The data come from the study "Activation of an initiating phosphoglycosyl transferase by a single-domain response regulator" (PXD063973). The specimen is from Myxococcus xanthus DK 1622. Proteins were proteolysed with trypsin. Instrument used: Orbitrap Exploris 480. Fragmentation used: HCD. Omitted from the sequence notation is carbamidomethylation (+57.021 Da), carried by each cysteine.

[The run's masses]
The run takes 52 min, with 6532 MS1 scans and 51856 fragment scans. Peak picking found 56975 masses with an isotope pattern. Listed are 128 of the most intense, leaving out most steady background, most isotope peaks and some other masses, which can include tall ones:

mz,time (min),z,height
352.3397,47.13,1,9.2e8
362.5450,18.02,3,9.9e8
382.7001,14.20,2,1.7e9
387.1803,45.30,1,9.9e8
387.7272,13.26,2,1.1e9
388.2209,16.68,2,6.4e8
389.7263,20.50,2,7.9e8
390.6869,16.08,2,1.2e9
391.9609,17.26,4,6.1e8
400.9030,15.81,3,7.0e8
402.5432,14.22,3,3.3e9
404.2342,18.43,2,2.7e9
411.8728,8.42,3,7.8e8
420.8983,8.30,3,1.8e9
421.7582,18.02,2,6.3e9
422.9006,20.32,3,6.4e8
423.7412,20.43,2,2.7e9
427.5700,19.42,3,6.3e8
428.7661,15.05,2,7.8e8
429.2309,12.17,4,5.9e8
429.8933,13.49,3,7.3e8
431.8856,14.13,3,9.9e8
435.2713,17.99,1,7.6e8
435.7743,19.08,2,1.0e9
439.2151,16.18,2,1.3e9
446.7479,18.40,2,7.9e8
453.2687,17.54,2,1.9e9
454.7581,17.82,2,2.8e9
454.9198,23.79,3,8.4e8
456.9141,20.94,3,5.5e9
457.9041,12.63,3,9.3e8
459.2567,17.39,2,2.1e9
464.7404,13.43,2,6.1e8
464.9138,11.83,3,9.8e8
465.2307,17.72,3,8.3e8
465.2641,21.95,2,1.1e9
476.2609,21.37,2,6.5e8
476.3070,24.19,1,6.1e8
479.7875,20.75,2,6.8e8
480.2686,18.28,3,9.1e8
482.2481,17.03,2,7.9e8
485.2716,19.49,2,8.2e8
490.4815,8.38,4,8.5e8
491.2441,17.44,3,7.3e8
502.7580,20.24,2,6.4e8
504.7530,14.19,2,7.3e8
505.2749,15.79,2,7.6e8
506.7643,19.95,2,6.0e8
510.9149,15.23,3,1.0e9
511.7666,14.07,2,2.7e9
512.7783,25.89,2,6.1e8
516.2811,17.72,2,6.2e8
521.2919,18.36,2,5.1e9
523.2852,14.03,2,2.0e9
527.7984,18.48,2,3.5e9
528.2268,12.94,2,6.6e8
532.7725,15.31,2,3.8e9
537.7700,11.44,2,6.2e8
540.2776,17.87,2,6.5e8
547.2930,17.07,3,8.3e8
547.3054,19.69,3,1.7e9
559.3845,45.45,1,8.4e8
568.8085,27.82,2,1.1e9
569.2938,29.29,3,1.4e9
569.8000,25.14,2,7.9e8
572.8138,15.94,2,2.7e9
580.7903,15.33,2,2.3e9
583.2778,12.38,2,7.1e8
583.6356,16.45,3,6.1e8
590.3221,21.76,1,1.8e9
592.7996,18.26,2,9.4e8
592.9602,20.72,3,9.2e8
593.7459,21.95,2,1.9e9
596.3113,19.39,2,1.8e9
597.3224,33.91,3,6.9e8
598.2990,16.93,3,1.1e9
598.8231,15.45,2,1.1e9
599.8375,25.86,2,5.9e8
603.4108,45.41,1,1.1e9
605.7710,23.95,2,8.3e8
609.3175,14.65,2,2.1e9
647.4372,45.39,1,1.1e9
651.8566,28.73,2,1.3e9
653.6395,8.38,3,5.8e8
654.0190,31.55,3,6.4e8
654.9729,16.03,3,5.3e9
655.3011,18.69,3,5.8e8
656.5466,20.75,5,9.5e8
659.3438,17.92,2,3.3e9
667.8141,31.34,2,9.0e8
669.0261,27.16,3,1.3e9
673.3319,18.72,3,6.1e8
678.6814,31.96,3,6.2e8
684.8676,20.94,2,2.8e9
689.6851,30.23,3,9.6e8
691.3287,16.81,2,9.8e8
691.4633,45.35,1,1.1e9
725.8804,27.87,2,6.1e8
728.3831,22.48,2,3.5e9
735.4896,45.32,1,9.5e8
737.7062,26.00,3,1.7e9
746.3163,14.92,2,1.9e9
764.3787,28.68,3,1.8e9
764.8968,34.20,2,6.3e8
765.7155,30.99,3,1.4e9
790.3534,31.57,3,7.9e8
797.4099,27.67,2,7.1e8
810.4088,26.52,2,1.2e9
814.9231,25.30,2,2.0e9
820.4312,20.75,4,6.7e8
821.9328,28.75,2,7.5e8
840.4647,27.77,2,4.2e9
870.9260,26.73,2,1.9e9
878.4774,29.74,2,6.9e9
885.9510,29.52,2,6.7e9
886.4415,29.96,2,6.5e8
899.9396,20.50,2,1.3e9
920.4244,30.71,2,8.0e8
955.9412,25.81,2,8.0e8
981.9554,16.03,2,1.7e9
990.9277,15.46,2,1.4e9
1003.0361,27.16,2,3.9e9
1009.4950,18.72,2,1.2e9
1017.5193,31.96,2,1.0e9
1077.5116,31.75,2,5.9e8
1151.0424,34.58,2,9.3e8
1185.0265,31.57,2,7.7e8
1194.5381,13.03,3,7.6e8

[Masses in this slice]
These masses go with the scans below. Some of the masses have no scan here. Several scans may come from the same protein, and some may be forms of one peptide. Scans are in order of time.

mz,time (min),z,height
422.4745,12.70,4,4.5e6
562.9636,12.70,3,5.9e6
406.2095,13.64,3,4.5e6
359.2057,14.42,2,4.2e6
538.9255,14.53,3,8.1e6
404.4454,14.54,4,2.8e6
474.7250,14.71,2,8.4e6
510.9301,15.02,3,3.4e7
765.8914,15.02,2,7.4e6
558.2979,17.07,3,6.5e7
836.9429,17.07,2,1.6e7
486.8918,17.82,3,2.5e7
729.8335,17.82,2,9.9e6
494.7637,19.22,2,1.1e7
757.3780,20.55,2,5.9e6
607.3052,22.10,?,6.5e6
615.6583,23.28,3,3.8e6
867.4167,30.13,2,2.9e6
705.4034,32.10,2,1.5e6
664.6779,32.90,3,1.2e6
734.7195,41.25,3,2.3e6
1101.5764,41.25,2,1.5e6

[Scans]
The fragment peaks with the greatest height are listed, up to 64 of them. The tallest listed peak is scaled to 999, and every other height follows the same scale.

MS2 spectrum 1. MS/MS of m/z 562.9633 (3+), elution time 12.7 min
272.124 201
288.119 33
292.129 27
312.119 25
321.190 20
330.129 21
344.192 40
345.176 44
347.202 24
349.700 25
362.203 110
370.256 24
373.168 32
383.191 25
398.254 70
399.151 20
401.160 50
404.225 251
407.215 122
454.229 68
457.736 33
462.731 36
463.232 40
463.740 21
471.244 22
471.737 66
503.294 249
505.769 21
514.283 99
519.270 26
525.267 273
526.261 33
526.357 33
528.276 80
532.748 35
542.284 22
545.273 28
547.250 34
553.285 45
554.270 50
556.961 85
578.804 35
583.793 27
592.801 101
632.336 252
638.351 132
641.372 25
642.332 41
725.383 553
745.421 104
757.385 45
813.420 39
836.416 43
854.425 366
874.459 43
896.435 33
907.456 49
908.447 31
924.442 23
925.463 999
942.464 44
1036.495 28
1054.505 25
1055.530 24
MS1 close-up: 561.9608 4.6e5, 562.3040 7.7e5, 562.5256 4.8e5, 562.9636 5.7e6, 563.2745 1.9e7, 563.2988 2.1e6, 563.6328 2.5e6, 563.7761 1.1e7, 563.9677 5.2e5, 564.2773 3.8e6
ID: RQLKDGDELEVGATR
Chance of being right: 99%
Protein: FHA domain protein (MXAN_2464, Q1D9I9)
Assigned peaks:
mz,ion
347.20,y3
404.23,y4
503.29,y5
632.34,y6
745.42,y7
874.46,y8
398.25,b3
641.37,b5
321.19,b5²⁺
349.70,b6²⁺
813.42,b7
407.22,b7²⁺
942.46,b8
471.74,b8²⁺
528.28,b9²⁺
592.80,b10²⁺
642.33,b11²⁺
757.39,y14-NH3²⁺
462.73,b8-H2O²⁺
519.27,b9-H2O²⁺
583.79,b10-H2O²⁺
370.26,a3
556.96,precursor-H2O³⁺
471.24,internal ELEV
463.23,b8-H2O²⁺ 13C
Looks chimeric with: AEAESLYQSK, 2+, precursor 563.27. Ions: b3 272.12, y3 362.20, y4 525.27, y5 638.35, y6 725.38, y7 854.43, y8 925.46, y9 1054.51

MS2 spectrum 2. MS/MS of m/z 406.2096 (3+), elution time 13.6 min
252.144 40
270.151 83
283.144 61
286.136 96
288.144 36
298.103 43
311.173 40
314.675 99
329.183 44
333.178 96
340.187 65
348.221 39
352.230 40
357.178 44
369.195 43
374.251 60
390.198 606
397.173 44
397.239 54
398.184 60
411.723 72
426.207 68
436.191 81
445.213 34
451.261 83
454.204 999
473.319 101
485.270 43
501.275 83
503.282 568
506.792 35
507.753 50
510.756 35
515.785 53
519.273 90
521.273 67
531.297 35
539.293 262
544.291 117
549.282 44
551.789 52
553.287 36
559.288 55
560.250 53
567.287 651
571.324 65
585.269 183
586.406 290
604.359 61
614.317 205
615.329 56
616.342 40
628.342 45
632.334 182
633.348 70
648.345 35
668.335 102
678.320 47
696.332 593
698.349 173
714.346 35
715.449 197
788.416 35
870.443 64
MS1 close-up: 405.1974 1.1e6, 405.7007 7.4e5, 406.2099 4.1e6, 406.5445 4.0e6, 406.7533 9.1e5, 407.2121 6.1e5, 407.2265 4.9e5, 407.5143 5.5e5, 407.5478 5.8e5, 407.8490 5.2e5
ID: EGERIELGDAK
Chance of being right: 99%
Protein: FHA domain protein (MXAN_2464, Q1D9I9)
Assigned peaks:
mz,ion
333.18,y3
390.20,y4
503.28,y5
252.14,y5²⁺
632.33,y6
451.26,y8²⁺
515.79,y9²⁺
544.29,y10²⁺
714.35,b6
485.27,y5-H2O
614.32,y6-H2O
298.10,b3-H2O
454.20,b4-H2O
567.29,b5-H2O
696.33,b6-H2O
357.18,internal LGDA

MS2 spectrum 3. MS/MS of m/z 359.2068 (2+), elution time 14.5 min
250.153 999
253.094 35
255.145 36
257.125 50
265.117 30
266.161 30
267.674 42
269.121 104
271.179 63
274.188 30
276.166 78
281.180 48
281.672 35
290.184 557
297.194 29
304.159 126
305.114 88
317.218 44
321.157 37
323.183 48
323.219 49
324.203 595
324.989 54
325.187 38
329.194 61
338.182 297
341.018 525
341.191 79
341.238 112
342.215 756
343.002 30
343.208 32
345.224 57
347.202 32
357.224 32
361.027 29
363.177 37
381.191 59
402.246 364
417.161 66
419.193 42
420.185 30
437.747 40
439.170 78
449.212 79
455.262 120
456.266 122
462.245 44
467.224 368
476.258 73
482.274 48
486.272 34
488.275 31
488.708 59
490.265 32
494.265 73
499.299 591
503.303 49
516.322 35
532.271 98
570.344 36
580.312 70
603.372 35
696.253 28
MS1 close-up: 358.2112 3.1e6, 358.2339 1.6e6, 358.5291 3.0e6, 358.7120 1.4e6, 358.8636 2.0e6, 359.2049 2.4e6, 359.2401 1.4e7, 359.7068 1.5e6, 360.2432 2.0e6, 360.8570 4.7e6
ID: FAPGGIR
Chance of being right: 95%
Protein: VOC domain-containing protein (MXAN_3575, Q1D6F8)
Assigned peaks:
mz,ion
345.22,y3
402.25,y4
499.30,y5
250.15,y5²⁺
271.18,y2-NH3
482.27,y5-NH3
325.19,internal PGGI

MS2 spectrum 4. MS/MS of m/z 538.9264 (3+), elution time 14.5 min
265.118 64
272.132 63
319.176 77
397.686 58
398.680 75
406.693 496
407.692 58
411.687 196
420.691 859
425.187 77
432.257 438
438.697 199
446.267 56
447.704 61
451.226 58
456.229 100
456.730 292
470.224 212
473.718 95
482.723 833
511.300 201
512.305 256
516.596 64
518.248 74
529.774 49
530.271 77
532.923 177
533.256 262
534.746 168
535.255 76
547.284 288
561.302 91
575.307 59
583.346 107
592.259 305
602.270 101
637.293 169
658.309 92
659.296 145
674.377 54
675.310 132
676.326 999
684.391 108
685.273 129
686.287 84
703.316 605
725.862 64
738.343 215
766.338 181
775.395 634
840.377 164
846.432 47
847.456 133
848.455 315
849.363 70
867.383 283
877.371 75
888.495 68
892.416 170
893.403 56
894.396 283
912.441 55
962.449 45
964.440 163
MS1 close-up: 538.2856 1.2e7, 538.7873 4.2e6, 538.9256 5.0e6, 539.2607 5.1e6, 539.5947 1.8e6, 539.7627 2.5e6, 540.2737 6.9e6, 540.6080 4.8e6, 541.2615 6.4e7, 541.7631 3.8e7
ID: RDWSGTHVEDLGSR
Chance of being right: 99%
Protein: FHA domain protein (MXAN_2464, Q1D9I9)
Assigned peaks:
mz,ion
319.18,y3
432.26,y4
547.28,y5
676.33,y6
775.40,y7
456.73,y8²⁺
272.13,b2
602.27,b5
703.32,b6
840.38,b7
420.69,b7²⁺
470.22,b8²⁺
534.75,b9²⁺
592.26,b10²⁺
659.30,y6-NH3
686.29,b6-NH3
411.69,b7-H2O²⁺
532.92,precursor-H2O³⁺
533.26,precursor-NH3³⁺

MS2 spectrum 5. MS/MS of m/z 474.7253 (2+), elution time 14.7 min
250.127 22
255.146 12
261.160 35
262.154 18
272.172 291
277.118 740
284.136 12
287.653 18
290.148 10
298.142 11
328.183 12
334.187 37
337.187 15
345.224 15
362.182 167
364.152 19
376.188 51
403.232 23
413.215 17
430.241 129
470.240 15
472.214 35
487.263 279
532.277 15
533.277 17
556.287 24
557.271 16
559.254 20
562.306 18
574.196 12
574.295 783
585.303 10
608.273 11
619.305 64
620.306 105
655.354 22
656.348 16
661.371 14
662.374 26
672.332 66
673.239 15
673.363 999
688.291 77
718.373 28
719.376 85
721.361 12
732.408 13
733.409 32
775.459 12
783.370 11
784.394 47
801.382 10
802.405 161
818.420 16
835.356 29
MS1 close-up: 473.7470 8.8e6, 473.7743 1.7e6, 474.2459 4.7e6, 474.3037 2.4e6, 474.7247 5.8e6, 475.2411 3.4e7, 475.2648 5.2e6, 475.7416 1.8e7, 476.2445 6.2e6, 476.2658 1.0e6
ID: FESLSTAGH
Chance of being right: 99%
Protein: VOC domain-containing protein (MXAN_3575, Q1D6F8)
Assigned peaks:
mz,ion
284.14,y3
472.21,y5
585.30,y6
672.33,y7
801.38,y8
277.12,b2
364.15,b3
783.37,y8-H2O

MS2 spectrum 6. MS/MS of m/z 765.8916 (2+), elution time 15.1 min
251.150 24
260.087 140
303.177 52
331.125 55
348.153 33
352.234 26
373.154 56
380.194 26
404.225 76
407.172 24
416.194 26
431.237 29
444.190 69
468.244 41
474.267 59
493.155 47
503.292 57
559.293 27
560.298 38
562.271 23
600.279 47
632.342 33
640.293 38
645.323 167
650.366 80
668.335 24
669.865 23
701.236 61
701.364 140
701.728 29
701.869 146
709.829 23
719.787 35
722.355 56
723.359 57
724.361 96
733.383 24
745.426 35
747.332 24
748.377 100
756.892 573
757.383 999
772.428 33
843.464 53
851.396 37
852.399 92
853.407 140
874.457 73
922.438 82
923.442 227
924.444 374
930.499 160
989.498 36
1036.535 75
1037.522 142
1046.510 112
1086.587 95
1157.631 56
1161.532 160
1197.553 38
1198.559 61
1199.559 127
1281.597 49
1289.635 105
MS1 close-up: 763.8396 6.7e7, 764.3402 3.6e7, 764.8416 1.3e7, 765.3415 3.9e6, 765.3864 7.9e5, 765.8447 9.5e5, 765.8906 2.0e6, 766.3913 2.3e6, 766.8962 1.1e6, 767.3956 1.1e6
Compared with scan 1, this peptide measures about 156.10 Da lighter. Recurring here: that scan's y4, y5, y6, y7 and y8.
ID: QLKDGDELEVGATR
Chance of being right: 99%
Protein: FHA domain protein (MXAN_2464, Q1D9I9)
Assigned peaks:
mz,ion
404.23,y4
503.29,y5
632.34,y6
745.43,y7
874.46,y8
989.50,y9
1046.51,y10
1161.53,y11
1289.64,y12
645.32,y12²⁺
701.87,y13²⁺
352.23,b3-H2O
468.24,b4-NH3
640.29,b6-NH3
756.89,precursor-H2O²⁺
757.38,precursor-NH3²⁺

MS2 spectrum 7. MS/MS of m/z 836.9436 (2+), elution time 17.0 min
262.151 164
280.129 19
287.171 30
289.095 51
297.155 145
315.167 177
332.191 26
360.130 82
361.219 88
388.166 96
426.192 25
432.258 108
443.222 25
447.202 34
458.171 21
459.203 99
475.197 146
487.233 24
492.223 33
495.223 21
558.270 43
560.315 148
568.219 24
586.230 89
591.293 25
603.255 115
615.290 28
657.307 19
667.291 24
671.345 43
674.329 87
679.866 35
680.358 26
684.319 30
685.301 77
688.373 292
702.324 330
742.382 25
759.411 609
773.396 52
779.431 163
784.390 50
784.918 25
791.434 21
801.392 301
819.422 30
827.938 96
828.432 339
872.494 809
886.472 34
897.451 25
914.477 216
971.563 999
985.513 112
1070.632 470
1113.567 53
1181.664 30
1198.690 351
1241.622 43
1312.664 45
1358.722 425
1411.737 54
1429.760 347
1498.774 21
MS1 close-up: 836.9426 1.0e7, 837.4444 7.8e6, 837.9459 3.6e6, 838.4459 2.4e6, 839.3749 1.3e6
ID: DKACQVVLAQQAVSR
Chance of being right: 99%
Protein: FHA domain protein (MXAN_2464, Q1D9I9)
Assigned peaks:
mz,ion
262.15,y2
361.22,y3
432.26,y4
560.32,y5
688.37,y6
759.41,y7
872.49,y8
971.56,y9
1070.63,y10
1198.69,y11
1358.72,y12
679.87,y12²⁺
1429.76,y13
779.43,y14²⁺
315.17,b3
475.20,b4
603.26,b5
702.32,b6
801.39,b7
914.48,b8
985.51,b9
1113.57,b10
1241.62,b11
1312.66,b12
1411.74,b13
1498.77,b14
671.35,y6-NH3
742.38,y7-NH3
1181.66,y11-NH3
297.16,b3-H2O
458.17,b4-NH3
586.23,b5-NH3
684.32,b6-H2O
685.30,b6-NH3
897.45,b8-NH3
287.17,a3
447.20,a4
674.33,a6
773.40,a7
827.94,precursor-H2O²⁺
828.43,precursor-NH3²⁺
289.10,internal CQ
388.17,internal CQV
459.20,internal ACQV
487.23,internal CQVV

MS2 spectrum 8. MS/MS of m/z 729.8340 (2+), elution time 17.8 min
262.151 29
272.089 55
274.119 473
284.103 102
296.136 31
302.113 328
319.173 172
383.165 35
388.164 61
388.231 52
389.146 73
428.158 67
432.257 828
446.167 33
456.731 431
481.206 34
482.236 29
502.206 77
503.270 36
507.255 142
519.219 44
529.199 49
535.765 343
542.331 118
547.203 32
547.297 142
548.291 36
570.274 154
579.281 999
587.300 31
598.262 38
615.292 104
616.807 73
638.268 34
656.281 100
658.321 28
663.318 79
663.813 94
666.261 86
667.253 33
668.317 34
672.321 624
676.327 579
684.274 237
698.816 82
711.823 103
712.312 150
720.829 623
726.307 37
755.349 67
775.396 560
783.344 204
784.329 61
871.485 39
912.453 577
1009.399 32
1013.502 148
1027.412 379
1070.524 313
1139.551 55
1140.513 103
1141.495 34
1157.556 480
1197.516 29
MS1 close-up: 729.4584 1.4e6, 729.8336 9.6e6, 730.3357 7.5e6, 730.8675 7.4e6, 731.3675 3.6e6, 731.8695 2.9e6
Against scan 4, this peptide measures about 156.10 Da lighter. Shared peaks include scan 4's y3, y4, y6, y7 and y8²⁺. Shifted by that mass: scan 4's b5 to 446.17 (b4 here), b7 to 684.27 (b6 here).
ID: DWSGTHVEDLGSR
Chance of being right: 99%
Protein: FHA domain protein (MXAN_2464, Q1D9I9)
Assigned peaks:
mz,ion
262.15,y2
319.17,y3
432.26,y4
676.33,y6
775.40,y7
912.45,y8
456.73,y8²⁺
1013.50,y9
507.26,y9²⁺
1070.52,y10
535.77,y10²⁺
1157.56,y11
579.28,y11²⁺
672.32,y12²⁺
302.11,b2
389.15,b3
446.17,b4
684.27,b6
783.34,b7
1027.41,b9
1197.52,b11
658.32,y6-H2O
1139.55,y11-H2O
570.27,y11-H2O²⁺
663.32,y12-H2O²⁺
663.81,y12-NH3²⁺
284.10,b2-H2O
428.16,b4-H2O
529.20,b5-H2O
666.26,b6-H2O
383.17,b7-H2O²⁺
1009.40,b9-H2O
274.12,a2
656.28,a6
755.35,a7
720.83,precursor-H2O²⁺
296.14,internal GTH
481.21,internal HVED

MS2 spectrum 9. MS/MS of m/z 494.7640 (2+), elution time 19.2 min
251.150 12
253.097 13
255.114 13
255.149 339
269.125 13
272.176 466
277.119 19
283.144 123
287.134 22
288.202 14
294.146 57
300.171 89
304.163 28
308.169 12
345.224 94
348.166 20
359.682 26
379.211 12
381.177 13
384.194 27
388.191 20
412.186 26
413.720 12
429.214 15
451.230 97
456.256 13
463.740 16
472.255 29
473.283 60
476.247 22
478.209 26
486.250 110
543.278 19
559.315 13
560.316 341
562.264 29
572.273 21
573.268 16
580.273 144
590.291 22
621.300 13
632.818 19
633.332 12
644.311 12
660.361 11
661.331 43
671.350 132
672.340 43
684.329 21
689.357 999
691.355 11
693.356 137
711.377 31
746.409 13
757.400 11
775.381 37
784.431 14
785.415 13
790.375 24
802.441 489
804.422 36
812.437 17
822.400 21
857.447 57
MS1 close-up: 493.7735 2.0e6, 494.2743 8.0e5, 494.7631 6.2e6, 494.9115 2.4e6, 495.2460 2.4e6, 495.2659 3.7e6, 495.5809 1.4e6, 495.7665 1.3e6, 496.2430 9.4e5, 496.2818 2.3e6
ID: WLESQGLR
Chance of being right: 99%
Protein: VOC domain-containing protein (MXAN_3575, Q1D6F8)
Assigned peaks:
mz,ion
288.20,y2
345.22,y3
473.28,y4
560.32,y5
689.36,y6
802.44,y7
300.17,b2
429.21,b3
644.31,b5
456.26,y4-NH3
671.35,y6-H2O
784.43,y7-H2O
785.42,y7-NH3
272.18,a2
486.25,precursor-NH3²⁺

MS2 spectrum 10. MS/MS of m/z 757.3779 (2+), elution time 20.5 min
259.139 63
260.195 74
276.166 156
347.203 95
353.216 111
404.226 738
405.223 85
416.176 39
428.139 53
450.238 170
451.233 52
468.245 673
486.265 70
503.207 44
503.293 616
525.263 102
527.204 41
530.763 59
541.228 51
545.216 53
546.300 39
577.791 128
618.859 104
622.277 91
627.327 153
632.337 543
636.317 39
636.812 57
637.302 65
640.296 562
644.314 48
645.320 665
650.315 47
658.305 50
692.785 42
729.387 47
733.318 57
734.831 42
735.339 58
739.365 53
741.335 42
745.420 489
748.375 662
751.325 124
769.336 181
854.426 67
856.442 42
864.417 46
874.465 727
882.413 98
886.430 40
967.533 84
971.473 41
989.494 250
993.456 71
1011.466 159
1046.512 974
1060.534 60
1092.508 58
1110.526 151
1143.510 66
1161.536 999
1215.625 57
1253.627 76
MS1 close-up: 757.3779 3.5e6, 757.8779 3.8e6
Relative to scan 6, the neutral mass is about 17.03 Da lighter. Shared peaks include that scan's y5, y6, y7, y8, y9, y10, y11 and y12²⁺.
ID: [Gln->pyro-Glu]-QLKDGDELEVGATR
Chance of being right: 99%
Protein: FHA domain protein (MXAN_2464, Q1D9I9)
Assigned peaks:
mz,ion
276.17,y2
347.20,y3
404.23,y4
503.29,y5
632.34,y6
745.42,y7
874.47,y8
989.49,y9
1046.51,y10
1161.54,y11
645.32,y12²⁺
353.22,b3
468.25,b4
525.26,b5
640.30,b6
769.34,b7
882.41,b8
1011.47,b9
1110.53,b10
259.14,y2-NH3
486.27,y5-NH3
856.44,y8-H2O
971.47,y9-H2O
636.32,y12-H2O²⁺
636.81,y12-NH3²⁺
450.24,b4-H2O
622.28,b6-H2O
751.33,b7-H2O
864.42,b8-H2O
993.46,b9-H2O
1092.51,b10-H2O
854.43,a8
748.38,precursor-H2O²⁺
416.18,internal KDGD

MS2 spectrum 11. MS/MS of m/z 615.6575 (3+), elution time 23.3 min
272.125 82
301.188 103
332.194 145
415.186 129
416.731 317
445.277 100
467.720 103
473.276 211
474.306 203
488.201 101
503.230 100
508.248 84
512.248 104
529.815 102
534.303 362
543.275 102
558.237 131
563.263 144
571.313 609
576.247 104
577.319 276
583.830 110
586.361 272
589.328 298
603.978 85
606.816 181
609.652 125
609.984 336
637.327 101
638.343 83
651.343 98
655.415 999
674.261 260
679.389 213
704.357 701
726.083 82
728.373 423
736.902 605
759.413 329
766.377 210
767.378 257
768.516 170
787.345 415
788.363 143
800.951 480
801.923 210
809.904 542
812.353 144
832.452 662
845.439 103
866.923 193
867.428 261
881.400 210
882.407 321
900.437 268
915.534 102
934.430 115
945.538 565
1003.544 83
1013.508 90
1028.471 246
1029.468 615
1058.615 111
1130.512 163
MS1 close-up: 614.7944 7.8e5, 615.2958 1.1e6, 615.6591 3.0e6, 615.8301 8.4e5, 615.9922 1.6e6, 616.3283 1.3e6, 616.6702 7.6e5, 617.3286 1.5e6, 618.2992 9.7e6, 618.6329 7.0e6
ID: DEKDADIILKDDLVSR
Chance of being right: 99%
Protein: FHA domain protein (MXAN_2464, Q1D9I9)
Assigned peaks:
mz,ion
474.31,y4
589.33,y5
704.36,y6
832.45,y7
416.73,y7²⁺
945.54,y8
473.28,y8²⁺
1058.62,y9
529.82,y9²⁺
586.36,y10²⁺
679.39,y12²⁺
736.90,y13²⁺
800.95,y14²⁺
534.30,y14³⁺
577.32,y15³⁺
488.20,b4
674.26,b6
787.35,b7
900.44,b8
1013.51,b9
571.31,b10²⁺
882.41,b8-H2O
609.65,precursor-H2O³⁺
609.98,precursor-NH3³⁺
415.19,internal DADI

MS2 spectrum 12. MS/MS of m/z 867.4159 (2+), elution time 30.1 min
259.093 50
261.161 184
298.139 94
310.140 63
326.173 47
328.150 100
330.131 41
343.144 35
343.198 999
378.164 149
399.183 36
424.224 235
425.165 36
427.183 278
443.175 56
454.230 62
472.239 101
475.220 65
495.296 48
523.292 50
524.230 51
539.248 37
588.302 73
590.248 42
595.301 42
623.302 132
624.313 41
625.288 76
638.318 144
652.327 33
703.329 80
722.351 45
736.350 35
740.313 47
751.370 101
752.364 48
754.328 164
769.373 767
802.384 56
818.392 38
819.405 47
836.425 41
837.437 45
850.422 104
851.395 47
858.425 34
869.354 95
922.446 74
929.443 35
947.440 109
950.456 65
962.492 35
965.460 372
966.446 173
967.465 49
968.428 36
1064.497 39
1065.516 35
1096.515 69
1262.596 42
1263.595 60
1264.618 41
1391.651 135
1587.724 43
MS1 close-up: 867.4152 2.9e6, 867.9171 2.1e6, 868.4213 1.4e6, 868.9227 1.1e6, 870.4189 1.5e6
ID: FLYVDPTEPAEEPVQ
Chance of being right: 99%
Protein: FHA domain protein (MXAN_2464, Q1D9I9)
Assigned peaks:
mz,ion
343.20,y3
472.24,y4
769.37,y7
1096.52,y10
261.16,b2
424.22,b3
523.29,b4
638.32,b5
836.43,b7
965.46,b8
1262.60,b11
326.17,y3-NH3
454.23,y4-H2O
751.37,y7-H2O
495.30,a4
259.09,internal EE
298.14,internal EPA
310.14,internal PTE-H2O
328.15,internal PTE
330.13,internal AEE
378.16,internal YVD
427.18,internal EPAE
443.18,internal DPTE
475.22,internal YVDP
623.30,internal PAEEPV
1263.60,b11 13C

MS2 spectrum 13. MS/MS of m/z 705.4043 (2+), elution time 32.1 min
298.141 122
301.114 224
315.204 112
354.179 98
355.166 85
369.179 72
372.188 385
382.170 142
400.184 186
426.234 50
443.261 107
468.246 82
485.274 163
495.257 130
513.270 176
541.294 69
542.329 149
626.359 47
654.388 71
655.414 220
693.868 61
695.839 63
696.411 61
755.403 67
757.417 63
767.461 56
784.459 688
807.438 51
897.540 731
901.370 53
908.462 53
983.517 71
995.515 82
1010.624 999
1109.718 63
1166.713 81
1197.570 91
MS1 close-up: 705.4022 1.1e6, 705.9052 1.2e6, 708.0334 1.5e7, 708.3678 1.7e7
ID: GGEGVLIELVQAPK
Chance of being right: 99%
Protein: VOC domain-containing protein (MXAN_3575, Q1D6F8)
Assigned peaks:
mz,ion
315.20,y3
443.26,y4
542.33,y5
655.41,y6
784.46,y7
897.54,y8
1010.62,y9
1166.71,y11
301.11,b4
400.18,b5
513.27,b6
626.36,b7
755.40,b8
426.23,y4-NH3
382.17,b5-H2O
495.26,b6-H2O
372.19,a5
485.27,a6

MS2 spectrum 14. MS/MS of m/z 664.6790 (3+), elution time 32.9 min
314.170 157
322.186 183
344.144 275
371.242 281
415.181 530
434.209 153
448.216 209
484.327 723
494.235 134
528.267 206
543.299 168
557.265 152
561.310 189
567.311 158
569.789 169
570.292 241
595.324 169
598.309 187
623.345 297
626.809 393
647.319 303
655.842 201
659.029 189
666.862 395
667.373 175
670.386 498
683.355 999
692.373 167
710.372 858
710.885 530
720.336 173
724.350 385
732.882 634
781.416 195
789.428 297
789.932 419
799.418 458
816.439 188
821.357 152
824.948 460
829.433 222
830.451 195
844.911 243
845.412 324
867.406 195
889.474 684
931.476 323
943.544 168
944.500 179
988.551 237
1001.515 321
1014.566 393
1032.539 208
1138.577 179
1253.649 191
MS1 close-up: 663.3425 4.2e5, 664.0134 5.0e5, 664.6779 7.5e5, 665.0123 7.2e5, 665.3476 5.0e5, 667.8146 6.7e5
ID: DVEALVLGGHGDDMVPLVR
Chance of being right: 99%
Protein: Malate dehydrogenase (mdh, Q6ZZC6)
Assigned peaks:
mz,ion
484.33,y4
944.50,y8
1001.52,y9
1138.58,y10
569.79,y10²⁺
598.31,y11²⁺
626.81,y12²⁺
683.36,y13²⁺
732.88,y14²⁺
789.43,y15²⁺
824.95,y16²⁺
889.47,y17²⁺
344.14,b3
415.18,b4
528.27,b5
816.44,y16-NH3²⁺
314.17,internal EAL
789.93,y15²⁺ 13C

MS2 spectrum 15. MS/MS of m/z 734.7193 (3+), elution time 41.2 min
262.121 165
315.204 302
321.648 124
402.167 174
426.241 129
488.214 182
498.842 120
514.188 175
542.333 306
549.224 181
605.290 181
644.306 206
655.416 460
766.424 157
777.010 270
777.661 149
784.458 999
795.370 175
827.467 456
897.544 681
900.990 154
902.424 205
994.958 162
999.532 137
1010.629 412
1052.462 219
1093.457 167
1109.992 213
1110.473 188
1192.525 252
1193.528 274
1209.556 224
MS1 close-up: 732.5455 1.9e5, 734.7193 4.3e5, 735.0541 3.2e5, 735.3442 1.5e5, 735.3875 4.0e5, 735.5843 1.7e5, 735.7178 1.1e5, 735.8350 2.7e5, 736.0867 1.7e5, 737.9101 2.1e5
Against scan 13, the neutral mass is about 792.34 Da heavier. Recurring here: scan 13's y3, y5, y6, y7, y8 and y9. Shifted by that mass: that scan's b4 to 1093.46 (b11 here), b5 to 1192.53 (b12 here).
ID: GSEQFPFGGEGVLIELVQAPK
Chance of being right: 90%
Protein: VOC domain-containing protein (MXAN_3575, Q1D6F8)
Assigned peaks:
mz,ion
315.20,y3
542.33,y5
655.42,y6
784.46,y7
897.54,y8
1010.63,y9
827.47,y16²⁺
900.99,y17²⁺
402.17,b4
1093.46,b11
1192.53,b12
426.24,y4-NH3
262.12,internal FGG
488.21,internal PFGGE
1193.53,b12 13C

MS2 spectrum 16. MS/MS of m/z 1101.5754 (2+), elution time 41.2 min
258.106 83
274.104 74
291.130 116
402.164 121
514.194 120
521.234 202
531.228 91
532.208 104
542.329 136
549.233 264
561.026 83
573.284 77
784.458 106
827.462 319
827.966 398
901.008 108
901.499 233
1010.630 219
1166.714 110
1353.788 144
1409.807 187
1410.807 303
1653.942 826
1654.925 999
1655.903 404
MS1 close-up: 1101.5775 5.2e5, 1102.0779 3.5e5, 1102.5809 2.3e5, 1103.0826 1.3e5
Same neutral mass as scan 15, at another charge and at about the same time. Shared peaks include that scan's b4, y5, y7, y9, y16²⁺ and y17²⁺.
ID: GSEQFPFGGEGVLIELVQAPK
Chance of being right: 90%
Protein: VOC domain-containing protein (MXAN_3575, Q1D6F8)
Assigned peaks:
mz,ion
542.33,y5
784.46,y7
1010.63,y9
1166.71,y11
1409.81,y14
1653.94,y16
827.46,y16²⁺
901.01,y17²⁺
274.10,b3
402.16,b4
549.23,b5
531.23,b5-H2O
532.21,b5-NH3
521.23,a5
827.97,y16²⁺ 13C
1410.81,y14 13C

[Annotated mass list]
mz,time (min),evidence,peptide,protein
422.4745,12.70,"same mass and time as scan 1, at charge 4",RQLKDGDELEVGATR,FHA domain protein (Q1D9I9)
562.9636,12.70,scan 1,RQLKDGDELEVGATR,FHA domain protein (Q1D9I9)
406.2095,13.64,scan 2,EGERIELGDAK,FHA domain protein (Q1D9I9)
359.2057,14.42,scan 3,FAPGGIR,VOC domain-containing protein (Q1D6F8)
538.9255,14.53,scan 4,RDWSGTHVEDLGSR,FHA domain protein (Q1D9I9)
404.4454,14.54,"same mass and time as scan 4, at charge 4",RDWSGTHVEDLGSR,FHA domain protein (Q1D9I9)
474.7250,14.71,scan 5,FESLSTAGH,VOC domain-containing protein (Q1D6F8)
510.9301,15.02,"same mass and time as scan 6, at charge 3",QLKDGDELEVGATR,FHA domain protein (Q1D9I9)
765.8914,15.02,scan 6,QLKDGDELEVGATR,FHA domain protein (Q1D9I9)
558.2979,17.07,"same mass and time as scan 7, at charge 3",DKACQVVLAQQAVSR,FHA domain protein (Q1D9I9)
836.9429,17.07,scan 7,DKACQVVLAQQAVSR,FHA domain protein (Q1D9I9)
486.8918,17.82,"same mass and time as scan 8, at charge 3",DWSGTHVEDLGSR,FHA domain protein (Q1D9I9)
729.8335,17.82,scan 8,DWSGTHVEDLGSR,FHA domain protein (Q1D9I9)
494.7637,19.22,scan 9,WLESQGLR,VOC domain-containing protein (Q1D6F8)
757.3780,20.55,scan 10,[Gln->pyro-Glu]-QLKDGDELEVGATR,FHA domain protein (Q1D9I9)
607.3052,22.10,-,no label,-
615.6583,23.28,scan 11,DEKDADIILKDDLVSR,FHA domain protein (Q1D9I9)
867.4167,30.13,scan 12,FLYVDPTEPAEEPVQ,FHA domain protein (Q1D9I9)
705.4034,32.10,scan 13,GGEGVLIELVQAPK,VOC domain-containing protein (Q1D6F8)
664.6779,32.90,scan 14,DVEALVLGGHGDDMVPLVR,mdh
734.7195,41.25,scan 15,GSEQFPFGGEGVLIELVQAPK,VOC domain-containing protein (Q1D6F8)
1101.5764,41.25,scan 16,GSEQFPFGGEGVLIELVQAPK,VOC domain-containing protein (Q1D6F8)

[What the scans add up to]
- Scans 1, 2, 4, 6, 7, 8, 10, 11 and 12: 8 peptides of FHA domain protein (MXAN_2464, Q1D9I9). These scans cover residues 33-47, 147-157, 164-179, 186-199 and 212-241 of its 356 residues.
- Scans 3, 5, 9, 13, 15 and 16: 5 peptides of VOC domain-containing protein (MXAN_3575, Q1D6F8). These scans cover residues 123-137, 152-172 and 178-186 of its 186 residues.